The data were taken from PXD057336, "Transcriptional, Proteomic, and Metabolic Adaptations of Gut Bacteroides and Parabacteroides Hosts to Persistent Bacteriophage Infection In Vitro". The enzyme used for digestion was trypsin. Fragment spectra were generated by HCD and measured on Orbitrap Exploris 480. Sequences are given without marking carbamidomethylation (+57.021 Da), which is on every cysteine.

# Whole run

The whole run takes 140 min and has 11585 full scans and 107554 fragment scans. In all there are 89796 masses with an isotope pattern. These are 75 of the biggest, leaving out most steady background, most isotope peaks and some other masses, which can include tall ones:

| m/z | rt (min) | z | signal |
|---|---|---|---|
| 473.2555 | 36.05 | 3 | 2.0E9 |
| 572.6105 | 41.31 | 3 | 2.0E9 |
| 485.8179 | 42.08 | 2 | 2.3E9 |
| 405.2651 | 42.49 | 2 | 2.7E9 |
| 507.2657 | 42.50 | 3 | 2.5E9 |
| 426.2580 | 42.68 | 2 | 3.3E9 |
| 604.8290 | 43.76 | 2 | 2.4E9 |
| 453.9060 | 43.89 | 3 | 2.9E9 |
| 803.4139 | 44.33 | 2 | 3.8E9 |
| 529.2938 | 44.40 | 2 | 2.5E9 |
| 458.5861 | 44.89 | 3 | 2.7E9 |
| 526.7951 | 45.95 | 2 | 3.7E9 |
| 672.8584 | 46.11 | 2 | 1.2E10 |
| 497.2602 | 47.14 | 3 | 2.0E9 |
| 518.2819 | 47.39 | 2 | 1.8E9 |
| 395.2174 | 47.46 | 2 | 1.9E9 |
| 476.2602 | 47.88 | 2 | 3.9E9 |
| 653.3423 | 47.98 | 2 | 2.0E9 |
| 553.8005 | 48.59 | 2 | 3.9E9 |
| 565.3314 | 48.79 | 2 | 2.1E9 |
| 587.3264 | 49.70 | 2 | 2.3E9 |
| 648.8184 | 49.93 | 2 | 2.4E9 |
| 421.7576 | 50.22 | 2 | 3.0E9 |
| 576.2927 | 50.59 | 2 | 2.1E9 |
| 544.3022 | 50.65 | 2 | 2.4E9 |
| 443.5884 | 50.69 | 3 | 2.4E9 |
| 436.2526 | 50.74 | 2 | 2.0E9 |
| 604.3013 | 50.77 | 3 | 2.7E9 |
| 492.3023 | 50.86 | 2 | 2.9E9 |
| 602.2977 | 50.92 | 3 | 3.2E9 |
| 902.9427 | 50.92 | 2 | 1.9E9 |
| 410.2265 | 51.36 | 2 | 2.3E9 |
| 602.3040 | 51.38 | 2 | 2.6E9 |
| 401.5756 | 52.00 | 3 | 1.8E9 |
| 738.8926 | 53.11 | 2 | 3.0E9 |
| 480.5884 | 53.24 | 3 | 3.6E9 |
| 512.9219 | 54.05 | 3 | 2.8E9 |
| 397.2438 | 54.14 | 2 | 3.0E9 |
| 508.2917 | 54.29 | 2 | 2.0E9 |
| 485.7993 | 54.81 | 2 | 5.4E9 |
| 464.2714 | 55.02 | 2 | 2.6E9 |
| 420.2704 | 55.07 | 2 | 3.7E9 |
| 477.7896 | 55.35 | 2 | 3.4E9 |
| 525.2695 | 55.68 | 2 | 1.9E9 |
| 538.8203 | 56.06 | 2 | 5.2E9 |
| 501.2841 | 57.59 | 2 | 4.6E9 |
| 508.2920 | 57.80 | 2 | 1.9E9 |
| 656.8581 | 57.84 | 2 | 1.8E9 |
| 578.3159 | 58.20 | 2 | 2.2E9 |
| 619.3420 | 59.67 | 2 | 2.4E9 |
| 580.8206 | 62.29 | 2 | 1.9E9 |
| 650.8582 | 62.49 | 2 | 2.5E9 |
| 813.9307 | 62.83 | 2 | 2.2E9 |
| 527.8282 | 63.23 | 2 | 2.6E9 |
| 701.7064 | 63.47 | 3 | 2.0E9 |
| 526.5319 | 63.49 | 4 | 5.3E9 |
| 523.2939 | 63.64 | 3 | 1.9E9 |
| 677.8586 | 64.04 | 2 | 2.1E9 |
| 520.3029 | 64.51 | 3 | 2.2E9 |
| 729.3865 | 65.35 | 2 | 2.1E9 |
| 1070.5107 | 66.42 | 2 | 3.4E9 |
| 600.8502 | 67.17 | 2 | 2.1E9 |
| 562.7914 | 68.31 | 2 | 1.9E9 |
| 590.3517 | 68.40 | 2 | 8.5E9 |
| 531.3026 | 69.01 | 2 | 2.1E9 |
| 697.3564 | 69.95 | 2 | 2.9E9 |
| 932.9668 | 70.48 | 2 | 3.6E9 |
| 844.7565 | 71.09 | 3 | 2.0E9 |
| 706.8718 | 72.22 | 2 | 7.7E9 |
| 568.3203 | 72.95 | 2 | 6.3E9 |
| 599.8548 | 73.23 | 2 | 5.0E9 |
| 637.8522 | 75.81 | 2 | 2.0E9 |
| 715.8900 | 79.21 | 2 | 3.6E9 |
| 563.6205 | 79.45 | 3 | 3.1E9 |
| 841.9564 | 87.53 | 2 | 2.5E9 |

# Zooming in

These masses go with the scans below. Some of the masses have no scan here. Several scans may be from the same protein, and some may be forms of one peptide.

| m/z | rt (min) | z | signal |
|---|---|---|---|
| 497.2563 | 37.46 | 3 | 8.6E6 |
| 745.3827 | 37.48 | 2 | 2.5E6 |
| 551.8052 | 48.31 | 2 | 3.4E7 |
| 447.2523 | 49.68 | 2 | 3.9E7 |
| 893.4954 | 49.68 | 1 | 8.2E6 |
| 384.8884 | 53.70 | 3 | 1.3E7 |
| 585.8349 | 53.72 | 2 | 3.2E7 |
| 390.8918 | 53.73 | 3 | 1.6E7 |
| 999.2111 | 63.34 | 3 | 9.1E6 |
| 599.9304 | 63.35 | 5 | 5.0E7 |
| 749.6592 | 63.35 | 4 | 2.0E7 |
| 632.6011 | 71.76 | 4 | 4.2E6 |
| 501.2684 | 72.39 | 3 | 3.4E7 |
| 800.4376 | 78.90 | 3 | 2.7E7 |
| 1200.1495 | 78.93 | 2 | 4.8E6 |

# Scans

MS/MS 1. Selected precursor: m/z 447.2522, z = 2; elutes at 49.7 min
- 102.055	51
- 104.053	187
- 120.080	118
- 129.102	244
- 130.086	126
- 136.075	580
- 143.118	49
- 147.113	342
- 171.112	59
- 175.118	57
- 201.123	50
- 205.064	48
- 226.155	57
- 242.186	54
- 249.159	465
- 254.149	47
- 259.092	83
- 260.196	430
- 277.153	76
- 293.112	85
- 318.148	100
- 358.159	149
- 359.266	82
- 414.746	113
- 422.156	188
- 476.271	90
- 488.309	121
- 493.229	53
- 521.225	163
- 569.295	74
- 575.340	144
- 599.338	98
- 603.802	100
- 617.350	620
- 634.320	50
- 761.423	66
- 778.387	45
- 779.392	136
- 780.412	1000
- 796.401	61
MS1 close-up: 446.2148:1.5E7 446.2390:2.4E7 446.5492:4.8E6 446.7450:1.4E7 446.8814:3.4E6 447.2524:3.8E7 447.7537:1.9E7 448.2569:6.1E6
Peptide: IYEEVIK
Assignment confidence: secure
Other contenders: none close
Protein: Glycosyltransferase family 1 protein (DWX27_15070, A0A3E4L0K0, Bacteroides intestinalis)
Annotation: 102.06 = imm. E, 129.10 = y(1)-H2O, 130.09 = y(1)-NH3, 136.08 = imm. Y, 147.11 = y(1), 242.19 = y(2)-H2O, 249.16 = a(2), 259.09 = internal EE, 260.20 = y(2), 277.15 = b(2), 293.11 = internal YE, 358.16 = internal EEV, 359.27 = y(3), 422.16 = internal YEE, 488.31 = y(4), 521.23 = internal YEEV, 599.34 = y(5)-H2O, 617.35 = y(5), 780.41 = y(6)

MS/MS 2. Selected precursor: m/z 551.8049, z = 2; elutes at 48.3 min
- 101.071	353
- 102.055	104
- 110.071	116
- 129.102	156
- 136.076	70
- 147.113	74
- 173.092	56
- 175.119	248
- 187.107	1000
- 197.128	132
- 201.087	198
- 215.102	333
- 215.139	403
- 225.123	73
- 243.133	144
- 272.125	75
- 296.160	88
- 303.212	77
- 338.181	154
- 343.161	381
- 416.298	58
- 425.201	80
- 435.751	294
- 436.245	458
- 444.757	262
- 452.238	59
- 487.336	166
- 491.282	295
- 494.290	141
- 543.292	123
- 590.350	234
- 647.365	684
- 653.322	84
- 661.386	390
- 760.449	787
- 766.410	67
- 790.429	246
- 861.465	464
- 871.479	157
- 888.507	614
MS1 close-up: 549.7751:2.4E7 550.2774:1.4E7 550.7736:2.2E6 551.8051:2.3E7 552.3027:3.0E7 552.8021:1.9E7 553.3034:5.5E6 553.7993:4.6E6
Peptide: DVQLCALKR
Assignment confidence: secure
Other contenders: none close
Protein: MBL fold metallo-hydrolase (DWZ32_00230, A0A3E4IP42, Bacteroides intestinalis)
Annotation: 101.07 = imm. Q, 175.12 = y(1), 187.11 = a(2), 215.10 = b(2), 303.21 = y(2), 343.16 = b(3), 416.30 = y(3), 436.25 = y(7)-NH3(2+), 444.76 = y(7)(2+), 487.34 = y(4), 494.29 = y(8)(2+), 543.29 = precursor-NH3(2+), 647.37 = y(5), 760.45 = y(6), 871.48 = y(7)-NH3, 888.51 = y(7)
Likely interfering peptide: ELAEAVGSTVK (2+, m/z 552.30): 147.11 = y(1), 243.13 = b(2), 491.28 = y(5), 590.35 = y(6), 661.39 = y(7), 790.43 = y(8), 861.47 = y(9)

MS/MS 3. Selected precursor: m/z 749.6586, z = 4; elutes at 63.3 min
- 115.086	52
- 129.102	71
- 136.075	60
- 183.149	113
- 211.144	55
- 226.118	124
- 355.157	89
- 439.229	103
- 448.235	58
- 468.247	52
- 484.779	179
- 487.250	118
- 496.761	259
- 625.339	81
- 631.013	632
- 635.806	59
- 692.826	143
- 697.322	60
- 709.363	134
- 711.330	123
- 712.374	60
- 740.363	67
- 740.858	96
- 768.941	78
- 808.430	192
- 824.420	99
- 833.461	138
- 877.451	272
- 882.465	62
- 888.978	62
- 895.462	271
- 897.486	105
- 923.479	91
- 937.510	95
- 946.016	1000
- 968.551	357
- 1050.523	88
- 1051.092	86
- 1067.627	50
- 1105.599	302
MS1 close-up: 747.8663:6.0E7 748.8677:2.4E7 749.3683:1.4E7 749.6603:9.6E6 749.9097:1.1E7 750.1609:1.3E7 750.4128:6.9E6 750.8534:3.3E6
Peptide: VSTVHNAVSPLPQEIQDIVPQKKPNEK
Assignment confidence: probable
Other contenders: none close
Protein: Glycosyltransferase family 1 protein (DWX27_15070, A0A3E4L0K0, Bacteroides intestinalis)
Annotation: 129.10 = y(1)-H2O, 183.15 = internal PL-CO, 211.14 = internal PL, 226.12 = internal PQ, 439.23 = b(9)-H2O(2+), 448.24 = b(9)(2+), 468.25 = internal LPQE, 484.78 = y(8)(2+), 487.25 = y(4), 496.76 = b(10)(2+), 631.01 = y(16)(3+), 709.36 = b(7), 711.33 = internal PQEIQD, 768.94 = y(13)(2+), 808.43 = b(8), 833.46 = y(14)(2+), 877.45 = b(9)-H2O, 888.98 = y(15)-NH3(2+), 895.46 = b(9), 897.49 = y(15)(2+), 937.51 = y(16)-NH3(2+), 946.02 = y(16)(2+), 968.55 = y(8), 1051.09 = y(18)(2+), 1067.63 = y(9), 1105.60 = b(11)

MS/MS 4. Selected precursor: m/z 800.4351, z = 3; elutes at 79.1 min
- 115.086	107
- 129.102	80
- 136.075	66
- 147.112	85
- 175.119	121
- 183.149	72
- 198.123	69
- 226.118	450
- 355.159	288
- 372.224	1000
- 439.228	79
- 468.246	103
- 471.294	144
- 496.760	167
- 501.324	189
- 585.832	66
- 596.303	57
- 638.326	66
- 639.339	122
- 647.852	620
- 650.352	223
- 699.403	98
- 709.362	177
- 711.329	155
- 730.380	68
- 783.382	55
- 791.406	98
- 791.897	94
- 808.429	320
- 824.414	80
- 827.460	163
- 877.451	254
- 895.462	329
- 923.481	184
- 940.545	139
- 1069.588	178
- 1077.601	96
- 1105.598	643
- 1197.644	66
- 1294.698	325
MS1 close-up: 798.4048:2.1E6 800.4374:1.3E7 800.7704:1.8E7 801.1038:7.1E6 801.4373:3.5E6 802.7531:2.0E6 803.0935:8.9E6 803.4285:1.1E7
Relative to scan 3, the neutral mass is about 596.32 Da lighter. The peaks in common include that scan's b(7), b(8), b(9), b(10)(2+) and b(11). Shifted by that mass, divided by the ion's charge: scan 3's y(8) to 372.22 (y(3) here), y(9) to 471.29 (y(4) here), y(16)(2+) to 647.85 (y(11)(2+) here).
Peptide: VSTVHNAVSPLPQEIQDIVPQK
Assignment confidence: secure
Other contenders: none close
Protein: Glycosyltransferase family 1 protein (DWX27_15070, A0A3E4L0K0, Bacteroides intestinalis)
Annotation: 129.10 = y(1)-H2O, 147.11 = y(1), 198.12 = internal PQ-CO, 226.12 = internal PQ, 355.16 = internal PQE, 372.22 = y(3), 439.23 = b(9)-H2O(2+), 468.25 = internal LPQE, 471.29 = y(4), 496.76 = b(10)(2+), 596.30 = internal PQEIQ, 638.33 = b(6), 639.34 = y(11)-NH3(2+), 647.85 = y(11)(2+), 699.40 = y(6), 709.36 = b(7), 711.33 = internal PQEIQD, 730.38 = b(14)(2+), 791.41 = b(8)-NH3, 808.43 = b(8), 827.46 = y(7), 877.45 = b(9)-H2O, 895.46 = b(9), 940.55 = y(8), 1069.59 = y(9), 1077.60 = a(11), 1105.60 = b(11), 1197.64 = y(10), 1294.70 = y(11)

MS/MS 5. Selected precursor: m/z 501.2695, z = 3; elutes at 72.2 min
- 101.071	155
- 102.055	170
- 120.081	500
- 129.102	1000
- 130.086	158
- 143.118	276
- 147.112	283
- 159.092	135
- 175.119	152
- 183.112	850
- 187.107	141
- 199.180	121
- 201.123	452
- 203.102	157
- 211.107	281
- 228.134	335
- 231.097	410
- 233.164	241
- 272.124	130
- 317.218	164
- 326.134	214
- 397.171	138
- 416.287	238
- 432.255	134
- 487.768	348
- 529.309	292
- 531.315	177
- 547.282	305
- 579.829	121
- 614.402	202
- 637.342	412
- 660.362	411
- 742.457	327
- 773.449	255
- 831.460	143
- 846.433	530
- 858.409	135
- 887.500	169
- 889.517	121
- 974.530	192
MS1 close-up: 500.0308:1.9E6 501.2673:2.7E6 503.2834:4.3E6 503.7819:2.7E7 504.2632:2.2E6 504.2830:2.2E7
Peptide: EVDAIKWEDVGLK
Assignment confidence: secure
Other contenders: none close
Protein: Glycosyltransferase family 1 protein (DWX27_15070, A0A3E4L0K0, Bacteroides intestinalis)
Annotation: 102.06 = a(1), 129.10 = y(1)-H2O, 130.09 = y(1)-NH3, 147.11 = y(1), 159.09 = imm. W, 201.12 = a(2), 211.11 = b(2)-H2O, 272.12 = internal DVG, 317.22 = y(3), 326.13 = b(3)-H2O, 397.17 = b(4)-H2O, 416.29 = y(4), 487.77 = y(8)(2+), 531.32 = y(5), 579.83 = y(10)(2+), 637.34 = y(11)(2+), 660.36 = y(6), 846.43 = y(7), 974.53 = y(8)

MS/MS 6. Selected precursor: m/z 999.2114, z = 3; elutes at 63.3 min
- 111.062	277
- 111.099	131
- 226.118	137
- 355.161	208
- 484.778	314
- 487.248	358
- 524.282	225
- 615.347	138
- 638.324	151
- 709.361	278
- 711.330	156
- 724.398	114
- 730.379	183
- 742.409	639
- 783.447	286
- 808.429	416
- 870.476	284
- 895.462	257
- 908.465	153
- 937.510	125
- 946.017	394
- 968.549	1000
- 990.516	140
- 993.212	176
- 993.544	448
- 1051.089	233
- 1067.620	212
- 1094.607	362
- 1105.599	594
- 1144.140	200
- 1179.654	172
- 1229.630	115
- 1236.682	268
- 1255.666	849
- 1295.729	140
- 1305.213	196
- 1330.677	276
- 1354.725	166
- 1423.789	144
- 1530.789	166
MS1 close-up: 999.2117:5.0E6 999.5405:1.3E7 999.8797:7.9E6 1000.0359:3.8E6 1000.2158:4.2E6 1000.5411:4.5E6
The same neutral mass as scan 3, in a different charge state and at about the same time. Recurring here: scan 3's b(9), b(11), y(4), y(8), y(8)(2+), y(9), y(16)(2+) and y(18)(2+).
Peptide: VSTVHNAVSPLPQEIQDIVPQKKPNEK
Assignment confidence: secure
Other contenders: none close
Protein: Glycosyltransferase family 1 protein (DWX27_15070, A0A3E4L0K0, Bacteroides intestinalis)
Annotation: 226.12 = internal PQ, 355.16 = internal PQE, 484.78 = y(8)(2+), 487.25 = y(4), 524.28 = b(5), 615.35 = y(5), 638.32 = b(6), 709.36 = b(7), 711.33 = internal PQEIQD, 730.38 = b(14)(2+), 808.43 = b(8), 895.46 = b(9), 908.47 = b(17)(2+), 937.51 = y(16)-NH3(2+), 946.02 = y(16)(2+), 968.55 = y(8), 993.21 = precursor-H2O(3+), 993.54 = precursor-NH3(3+), 1051.09 = y(18)(2+), 1067.62 = y(9), 1094.61 = y(19)(2+), 1105.60 = b(11), 1144.14 = y(20)(2+), 1179.65 = y(21)(2+), 1236.68 = y(22)(2+), 1295.73 = y(11), 1305.21 = y(23)(2+), 1423.79 = y(12)

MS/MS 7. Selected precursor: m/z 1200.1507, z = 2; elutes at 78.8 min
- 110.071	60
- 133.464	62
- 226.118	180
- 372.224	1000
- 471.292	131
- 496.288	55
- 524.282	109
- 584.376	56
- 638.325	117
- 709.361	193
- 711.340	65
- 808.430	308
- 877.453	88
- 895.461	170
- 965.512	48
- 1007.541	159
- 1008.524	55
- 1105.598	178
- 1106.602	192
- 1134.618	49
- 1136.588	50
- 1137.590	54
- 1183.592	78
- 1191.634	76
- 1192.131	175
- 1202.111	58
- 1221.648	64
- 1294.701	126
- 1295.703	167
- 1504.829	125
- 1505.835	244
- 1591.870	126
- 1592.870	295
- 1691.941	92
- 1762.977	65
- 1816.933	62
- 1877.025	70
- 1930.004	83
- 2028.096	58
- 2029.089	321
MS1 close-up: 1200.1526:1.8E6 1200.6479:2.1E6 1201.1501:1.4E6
The same neutral mass as scan 4, at another charge and at about the same time. Shared peaks include scan 4's b(6), b(7), b(8), b(9), b(11), y(3), y(4) and y(11).
Peptide: VSTVHNAVSPLPQEIQDIVPQK
Assignment confidence: probable
Other contenders: none close
Protein: Glycosyltransferase family 1 protein (DWX27_15070, A0A3E4L0K0, Bacteroides intestinalis)
Annotation: 110.07 = imm. H, 226.12 = internal PQ, 372.22 = y(3), 471.29 = y(4), 496.29 = a(5), 524.28 = b(5), 584.38 = y(5), 638.33 = b(6), 709.36 = b(7), 808.43 = b(8), 877.45 = b(9)-H2O, 895.46 = b(9), 1105.60 = b(11), 1106.60 = b(11) iso1, 1191.63 = precursor-NH3(2+), 1192.13 = precursor-NH3(2+) iso1, 1294.70 = y(11), 1295.70 = y(11) iso1, 1504.83 = y(13), 1591.87 = y(14)

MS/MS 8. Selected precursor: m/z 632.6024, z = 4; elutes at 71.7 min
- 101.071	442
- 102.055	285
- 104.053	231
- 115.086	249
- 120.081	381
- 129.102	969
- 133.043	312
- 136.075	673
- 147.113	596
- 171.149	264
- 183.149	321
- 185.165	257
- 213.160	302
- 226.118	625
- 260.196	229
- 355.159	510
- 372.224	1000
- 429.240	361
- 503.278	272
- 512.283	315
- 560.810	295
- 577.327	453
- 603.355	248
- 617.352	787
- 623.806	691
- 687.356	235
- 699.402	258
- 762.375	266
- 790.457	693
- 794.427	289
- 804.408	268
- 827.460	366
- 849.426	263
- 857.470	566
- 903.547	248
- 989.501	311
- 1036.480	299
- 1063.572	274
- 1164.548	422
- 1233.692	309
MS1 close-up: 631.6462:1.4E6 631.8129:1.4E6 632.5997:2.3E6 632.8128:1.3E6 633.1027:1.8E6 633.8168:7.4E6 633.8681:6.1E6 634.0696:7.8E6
Relative to scan 4, the neutral mass is about 128.10 Da heavier. Recurring here: scan 4's y(1), y(3), y(6) and y(7). Moved by the same mass, divided by the ion's charge: that scan's b(10)(2+) to 560.81 (b(11)(2+) here), b(11) to 1233.69 (b(12) here), b(14)(2+) to 794.43 (b(15)(2+) here).
Peptide: KVSTVHNAVSPLPQEIQDIVPQK
Assignment confidence: probable
Other contenders: none close
Protein: Glycosyltransferase family 1 protein (DWX27_15070, A0A3E4L0K0, Bacteroides intestinalis)
Annotation: 101.07 = imm. Q, 102.06 = imm. E, 129.10 = y(1)-H2O, 147.11 = y(1), 355.16 = internal PQE, 372.22 = y(3), 503.28 = b(10)-H2O(2+), 512.28 = b(10)(2+), 560.81 = b(11)(2+), 617.35 = b(12)(2+), 699.40 = y(6), 794.43 = b(15)(2+), 827.46 = y(7), 1233.69 = b(12)

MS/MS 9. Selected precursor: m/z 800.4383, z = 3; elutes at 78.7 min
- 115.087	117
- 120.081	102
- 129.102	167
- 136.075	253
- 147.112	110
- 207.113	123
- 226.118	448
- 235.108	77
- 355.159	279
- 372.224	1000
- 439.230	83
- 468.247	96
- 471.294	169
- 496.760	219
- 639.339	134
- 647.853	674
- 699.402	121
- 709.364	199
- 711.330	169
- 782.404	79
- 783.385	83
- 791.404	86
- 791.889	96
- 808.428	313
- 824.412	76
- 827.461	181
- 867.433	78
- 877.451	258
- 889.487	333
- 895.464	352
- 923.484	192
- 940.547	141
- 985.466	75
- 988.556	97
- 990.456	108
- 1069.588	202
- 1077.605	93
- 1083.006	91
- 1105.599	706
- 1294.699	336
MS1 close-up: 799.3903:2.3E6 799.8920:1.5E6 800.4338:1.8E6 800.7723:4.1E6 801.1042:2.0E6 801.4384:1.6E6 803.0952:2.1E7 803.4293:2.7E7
Same neutral mass as scan 7, in a different charge state and at about the same time. Shared peaks include scan 7's b(7), b(8), b(9), b(11), y(3), y(4) and y(11).
Peptide: VSTVHNAVSPLPQEIQDIVPQK
Assignment confidence: secure
Other contenders: none close
Protein: Glycosyltransferase family 1 protein (DWX27_15070, A0A3E4L0K0, Bacteroides intestinalis)
Annotation: 129.10 = y(1)-H2O, 147.11 = y(1), 226.12 = internal PQ, 355.16 = internal PQE, 372.22 = y(3), 439.23 = b(9)-H2O(2+), 468.25 = internal LPQE, 471.29 = y(4), 496.76 = b(10)(2+), 639.34 = y(11)-NH3(2+), 647.85 = y(11)(2+), 699.40 = y(6), 709.36 = b(7), 711.33 = internal PQEIQD, 791.40 = b(8)-NH3, 808.43 = b(8), 827.46 = y(7), 877.45 = b(9)-H2O, 895.46 = b(9), 940.55 = y(8), 1069.59 = y(9), 1077.61 = a(11), 1105.60 = b(11), 1294.70 = y(11)

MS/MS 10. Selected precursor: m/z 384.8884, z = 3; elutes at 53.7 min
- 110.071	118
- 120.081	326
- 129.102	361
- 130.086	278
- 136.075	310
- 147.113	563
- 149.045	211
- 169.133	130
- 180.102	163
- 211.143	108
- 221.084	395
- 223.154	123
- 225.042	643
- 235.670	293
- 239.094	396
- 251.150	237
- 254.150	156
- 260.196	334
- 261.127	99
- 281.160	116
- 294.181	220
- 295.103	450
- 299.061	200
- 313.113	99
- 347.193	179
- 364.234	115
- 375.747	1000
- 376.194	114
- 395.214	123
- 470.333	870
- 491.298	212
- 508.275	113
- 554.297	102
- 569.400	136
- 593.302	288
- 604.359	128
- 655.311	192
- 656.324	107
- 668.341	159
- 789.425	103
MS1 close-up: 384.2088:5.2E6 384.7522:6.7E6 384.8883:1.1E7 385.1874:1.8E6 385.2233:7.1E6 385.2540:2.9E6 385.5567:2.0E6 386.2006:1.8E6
Peptide: not identified

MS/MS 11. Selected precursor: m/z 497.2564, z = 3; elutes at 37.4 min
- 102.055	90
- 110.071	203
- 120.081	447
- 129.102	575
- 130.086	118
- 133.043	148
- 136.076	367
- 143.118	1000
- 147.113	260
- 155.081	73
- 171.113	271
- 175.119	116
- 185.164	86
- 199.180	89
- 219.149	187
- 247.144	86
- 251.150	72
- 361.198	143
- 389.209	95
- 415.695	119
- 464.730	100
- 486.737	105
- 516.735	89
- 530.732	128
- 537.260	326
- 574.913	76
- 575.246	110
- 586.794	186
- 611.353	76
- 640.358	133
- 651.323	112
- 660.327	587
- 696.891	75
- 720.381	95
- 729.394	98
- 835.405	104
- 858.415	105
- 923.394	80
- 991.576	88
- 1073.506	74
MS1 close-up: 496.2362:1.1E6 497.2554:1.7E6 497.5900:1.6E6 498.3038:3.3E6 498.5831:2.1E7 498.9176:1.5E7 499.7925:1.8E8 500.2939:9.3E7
Peptide: AVFVTHDHADHIK
Assignment confidence: secure
Other contenders: none close
Protein: MBL fold metallo-hydrolase (DWZ32_00230, A0A3E4IP42, Bacteroides intestinalis)
Annotation: 110.07 = imm. H, 120.08 = imm. F, 129.10 = y(1)-H2O, 130.09 = y(1)-NH3, 143.12 = a(2), 147.11 = y(1), 171.11 = b(2), 219.15 = internal VF-CO, 247.14 = internal VF, 251.15 = internal HI, 486.74 = y(8)(2+), 537.26 = y(9)(2+), 586.79 = y(10)(2+), 651.32 = y(11)-H2O(2+), 660.33 = y(11)(2+), 720.38 = y(6), 835.41 = y(7), 1073.51 = y(9)

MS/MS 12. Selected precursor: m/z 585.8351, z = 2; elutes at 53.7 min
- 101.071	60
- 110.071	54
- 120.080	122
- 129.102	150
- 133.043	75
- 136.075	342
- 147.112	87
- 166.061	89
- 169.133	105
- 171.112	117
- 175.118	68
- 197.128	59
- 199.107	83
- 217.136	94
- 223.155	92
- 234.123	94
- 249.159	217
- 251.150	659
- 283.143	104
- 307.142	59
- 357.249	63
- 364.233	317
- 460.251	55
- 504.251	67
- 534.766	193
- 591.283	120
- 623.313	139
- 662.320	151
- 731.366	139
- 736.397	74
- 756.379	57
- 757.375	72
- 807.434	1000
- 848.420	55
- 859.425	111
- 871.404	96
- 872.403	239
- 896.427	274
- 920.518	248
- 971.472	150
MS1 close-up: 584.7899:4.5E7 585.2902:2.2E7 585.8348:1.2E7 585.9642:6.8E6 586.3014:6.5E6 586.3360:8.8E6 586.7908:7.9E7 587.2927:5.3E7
Peptide: LHIPVYTTAR
Assignment confidence: probable
Other contenders: none close
Protein: MBL fold metallo-hydrolase (DWZ32_00230, A0A3E4IP42, Bacteroides intestinalis)
Annotation: 110.07 = imm. H, 136.08 = imm. Y, 169.13 = internal PV-CO, 175.12 = y(1), 197.13 = internal PV, 223.16 = a(2), 251.15 = b(2), 364.23 = b(3), 807.43 = y(7), 920.52 = y(8)
Likely interfering peptide: YICIYGGAQK (2+, m/z 586.79): 147.11 = y(1), 460.25 = y(5), 623.31 = y(6), 736.40 = y(7), 896.43 = y(8)

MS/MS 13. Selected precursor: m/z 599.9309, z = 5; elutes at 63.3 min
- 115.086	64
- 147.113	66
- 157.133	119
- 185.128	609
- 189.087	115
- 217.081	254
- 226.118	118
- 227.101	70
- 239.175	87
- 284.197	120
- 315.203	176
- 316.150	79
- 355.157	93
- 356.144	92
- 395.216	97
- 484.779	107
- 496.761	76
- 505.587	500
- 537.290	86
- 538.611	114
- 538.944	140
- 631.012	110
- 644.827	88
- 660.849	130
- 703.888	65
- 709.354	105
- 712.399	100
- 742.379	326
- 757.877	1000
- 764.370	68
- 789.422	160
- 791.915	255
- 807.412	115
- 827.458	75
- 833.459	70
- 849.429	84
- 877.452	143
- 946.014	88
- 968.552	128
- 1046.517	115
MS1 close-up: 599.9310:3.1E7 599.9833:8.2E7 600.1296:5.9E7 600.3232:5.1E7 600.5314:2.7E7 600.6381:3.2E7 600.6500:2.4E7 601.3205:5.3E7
Same neutral mass as scan 6, at another charge and at about the same time. The peaks in common include scan 6's b(7), y(8), y(8)(2+) and y(16)(2+).
Peptide: VSTVHNAVSPLPQEIQDIVPQKKPNEK
Assignment confidence: probable
Other contenders: none close
Protein: Glycosyltransferase family 1 protein (DWX27_15070, A0A3E4L0K0, Bacteroides intestinalis)
Annotation: 147.11 = y(1), 484.78 = y(8)(2+), 496.76 = b(10)(2+), 631.01 = y(16)(3+), 703.89 = y(12)-NH3(2+), 709.35 = b(7), 712.40 = y(12)(2+), 833.46 = y(14)(2+), 877.45 = b(9)-H2O, 946.01 = y(16)(2+), 968.55 = y(8)

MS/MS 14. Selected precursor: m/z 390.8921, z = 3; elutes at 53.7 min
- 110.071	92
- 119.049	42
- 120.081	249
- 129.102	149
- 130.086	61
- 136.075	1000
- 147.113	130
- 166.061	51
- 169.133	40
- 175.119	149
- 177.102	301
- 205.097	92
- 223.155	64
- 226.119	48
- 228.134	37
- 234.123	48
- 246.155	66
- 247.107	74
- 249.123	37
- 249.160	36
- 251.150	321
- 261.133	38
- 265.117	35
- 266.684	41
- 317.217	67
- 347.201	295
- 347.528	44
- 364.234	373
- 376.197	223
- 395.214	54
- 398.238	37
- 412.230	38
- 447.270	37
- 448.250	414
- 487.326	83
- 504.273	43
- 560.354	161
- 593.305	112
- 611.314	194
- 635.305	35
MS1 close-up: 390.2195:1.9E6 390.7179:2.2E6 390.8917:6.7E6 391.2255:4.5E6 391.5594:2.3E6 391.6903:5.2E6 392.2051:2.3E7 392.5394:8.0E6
The same neutral mass as scan 12, at another charge and at about the same time. Shared peaks include that scan's b(2), b(3) and y(1).
Peptide: LHIPVYTTAR
Assignment confidence: secure
Other contenders: none close
Protein: MBL fold metallo-hydrolase (DWZ32_00230, A0A3E4IP42, Bacteroides intestinalis)
Annotation: 110.07 = imm. H, 136.08 = imm. Y, 175.12 = y(1), 223.16 = a(2), 246.16 = y(2), 247.11 = internal YT-H2O, 251.15 = b(2), 265.12 = internal YT, 347.20 = y(3), 364.23 = b(3), 395.21 = y(7)-H2O(2+), 447.27 = internal HIPV, 448.25 = y(4), 560.35 = b(5), 593.31 = y(5)-H2O, 611.31 = y(5)

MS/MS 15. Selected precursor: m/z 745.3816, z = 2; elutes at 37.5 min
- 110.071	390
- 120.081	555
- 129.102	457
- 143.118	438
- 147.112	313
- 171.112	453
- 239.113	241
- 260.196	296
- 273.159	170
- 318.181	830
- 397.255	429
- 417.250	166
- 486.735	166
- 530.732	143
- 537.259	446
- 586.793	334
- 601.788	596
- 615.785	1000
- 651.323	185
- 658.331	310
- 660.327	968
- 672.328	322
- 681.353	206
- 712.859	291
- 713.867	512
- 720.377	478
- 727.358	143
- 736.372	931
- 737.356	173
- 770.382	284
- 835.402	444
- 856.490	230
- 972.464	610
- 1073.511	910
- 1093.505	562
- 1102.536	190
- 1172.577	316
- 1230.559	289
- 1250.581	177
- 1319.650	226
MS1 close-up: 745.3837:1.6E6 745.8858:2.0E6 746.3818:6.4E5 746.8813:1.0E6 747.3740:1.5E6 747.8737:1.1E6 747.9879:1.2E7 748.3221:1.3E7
The same neutral mass as scan 11, at another charge and at about the same time. Shared peaks include that scan's y(1), y(6), y(7), y(8)(2+), y(9), y(9)(2+), y(10)(2+) and y(11)(2+).
Peptide: AVFVTHDHADHIK
Assignment confidence: secure
Other contenders: none close
Protein: MBL fold metallo-hydrolase (DWZ32_00230, A0A3E4IP42, Bacteroides intestinalis)
Annotation: 110.07 = imm. H, 120.08 = imm. F, 129.10 = y(1)-H2O, 143.12 = a(2), 147.11 = y(1), 171.11 = b(2), 239.11 = internal TH, 260.20 = y(2), 318.18 = b(3), 397.26 = y(3), 417.25 = b(4), 486.74 = y(8)(2+), 537.26 = y(9)(2+), 586.79 = y(10)(2+), 615.79 = b(11)(2+), 651.32 = y(11)-H2O(2+), 660.33 = y(11)(2+), 672.33 = b(12)(2+), 720.38 = y(6), 736.37 = precursor-H2O(2+), 770.38 = b(7), 835.40 = y(7), 972.46 = y(8), 1073.51 = y(9), 1093.51 = b(10), 1172.58 = y(10), 1230.56 = b(11), 1319.65 = y(11)

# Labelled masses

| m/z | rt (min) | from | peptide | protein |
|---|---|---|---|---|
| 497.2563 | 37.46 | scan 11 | AVFVTHDHADHIK | MBL fold metallo-hydrolase (A0A3E4IP42) |
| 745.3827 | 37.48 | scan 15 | AVFVTHDHADHIK | MBL fold metallo-hydrolase (A0A3E4IP42) |
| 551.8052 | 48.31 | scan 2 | DVQLCALKR | MBL fold metallo-hydrolase (A0A3E4IP42) |
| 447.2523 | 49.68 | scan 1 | IYEEVIK | Glycosyltransferase family 1 protein (A0A3E4L0K0) |
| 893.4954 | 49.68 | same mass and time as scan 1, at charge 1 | IYEEVIK | Glycosyltransferase family 1 protein (A0A3E4L0K0) |
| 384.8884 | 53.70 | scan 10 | unassigned | - |
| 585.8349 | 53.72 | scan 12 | LHIPVYTTAR | MBL fold metallo-hydrolase (A0A3E4IP42) |
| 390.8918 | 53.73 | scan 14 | LHIPVYTTAR | MBL fold metallo-hydrolase (A0A3E4IP42) |
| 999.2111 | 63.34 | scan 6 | VSTVHNAVSPLPQEIQDIVPQKKPNEK | Glycosyltransferase family 1 protein (A0A3E4L0K0) |
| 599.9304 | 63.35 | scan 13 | VSTVHNAVSPLPQEIQDIVPQKKPNEK | Glycosyltransferase family 1 protein (A0A3E4L0K0) |
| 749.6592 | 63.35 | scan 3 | VSTVHNAVSPLPQEIQDIVPQKKPNEK | Glycosyltransferase family 1 protein (A0A3E4L0K0) |
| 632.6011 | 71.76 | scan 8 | KVSTVHNAVSPLPQEIQDIVPQK | Glycosyltransferase family 1 protein (A0A3E4L0K0) |
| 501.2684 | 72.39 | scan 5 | EVDAIKWEDVGLK | Glycosyltransferase family 1 protein (A0A3E4L0K0) |
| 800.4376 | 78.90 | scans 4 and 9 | VSTVHNAVSPLPQEIQDIVPQK | Glycosyltransferase family 1 protein (A0A3E4L0K0) |
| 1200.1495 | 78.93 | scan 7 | VSTVHNAVSPLPQEIQDIVPQK | Glycosyltransferase family 1 protein (A0A3E4L0K0) |

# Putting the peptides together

- Scans 1, 3, 4, 5, 6, 7, 8, 9 and 13: 5 peptides of Glycosyltransferase family 1 protein (DWX27_15070, A0A3E4L0K0, Bacteroides intestinalis). These scans cover residues 218-245, 397-409 and 413-419 of its 423 residues.
- Scans 2, 11, 12, 14 and 15: 3 peptides of MBL fold metallo-hydrolase (DWZ32_00230, A0A3E4IP42, Bacteroides intestinalis). These scans cover residues 53-65, 74-83 and 249-257 of its 267 residues.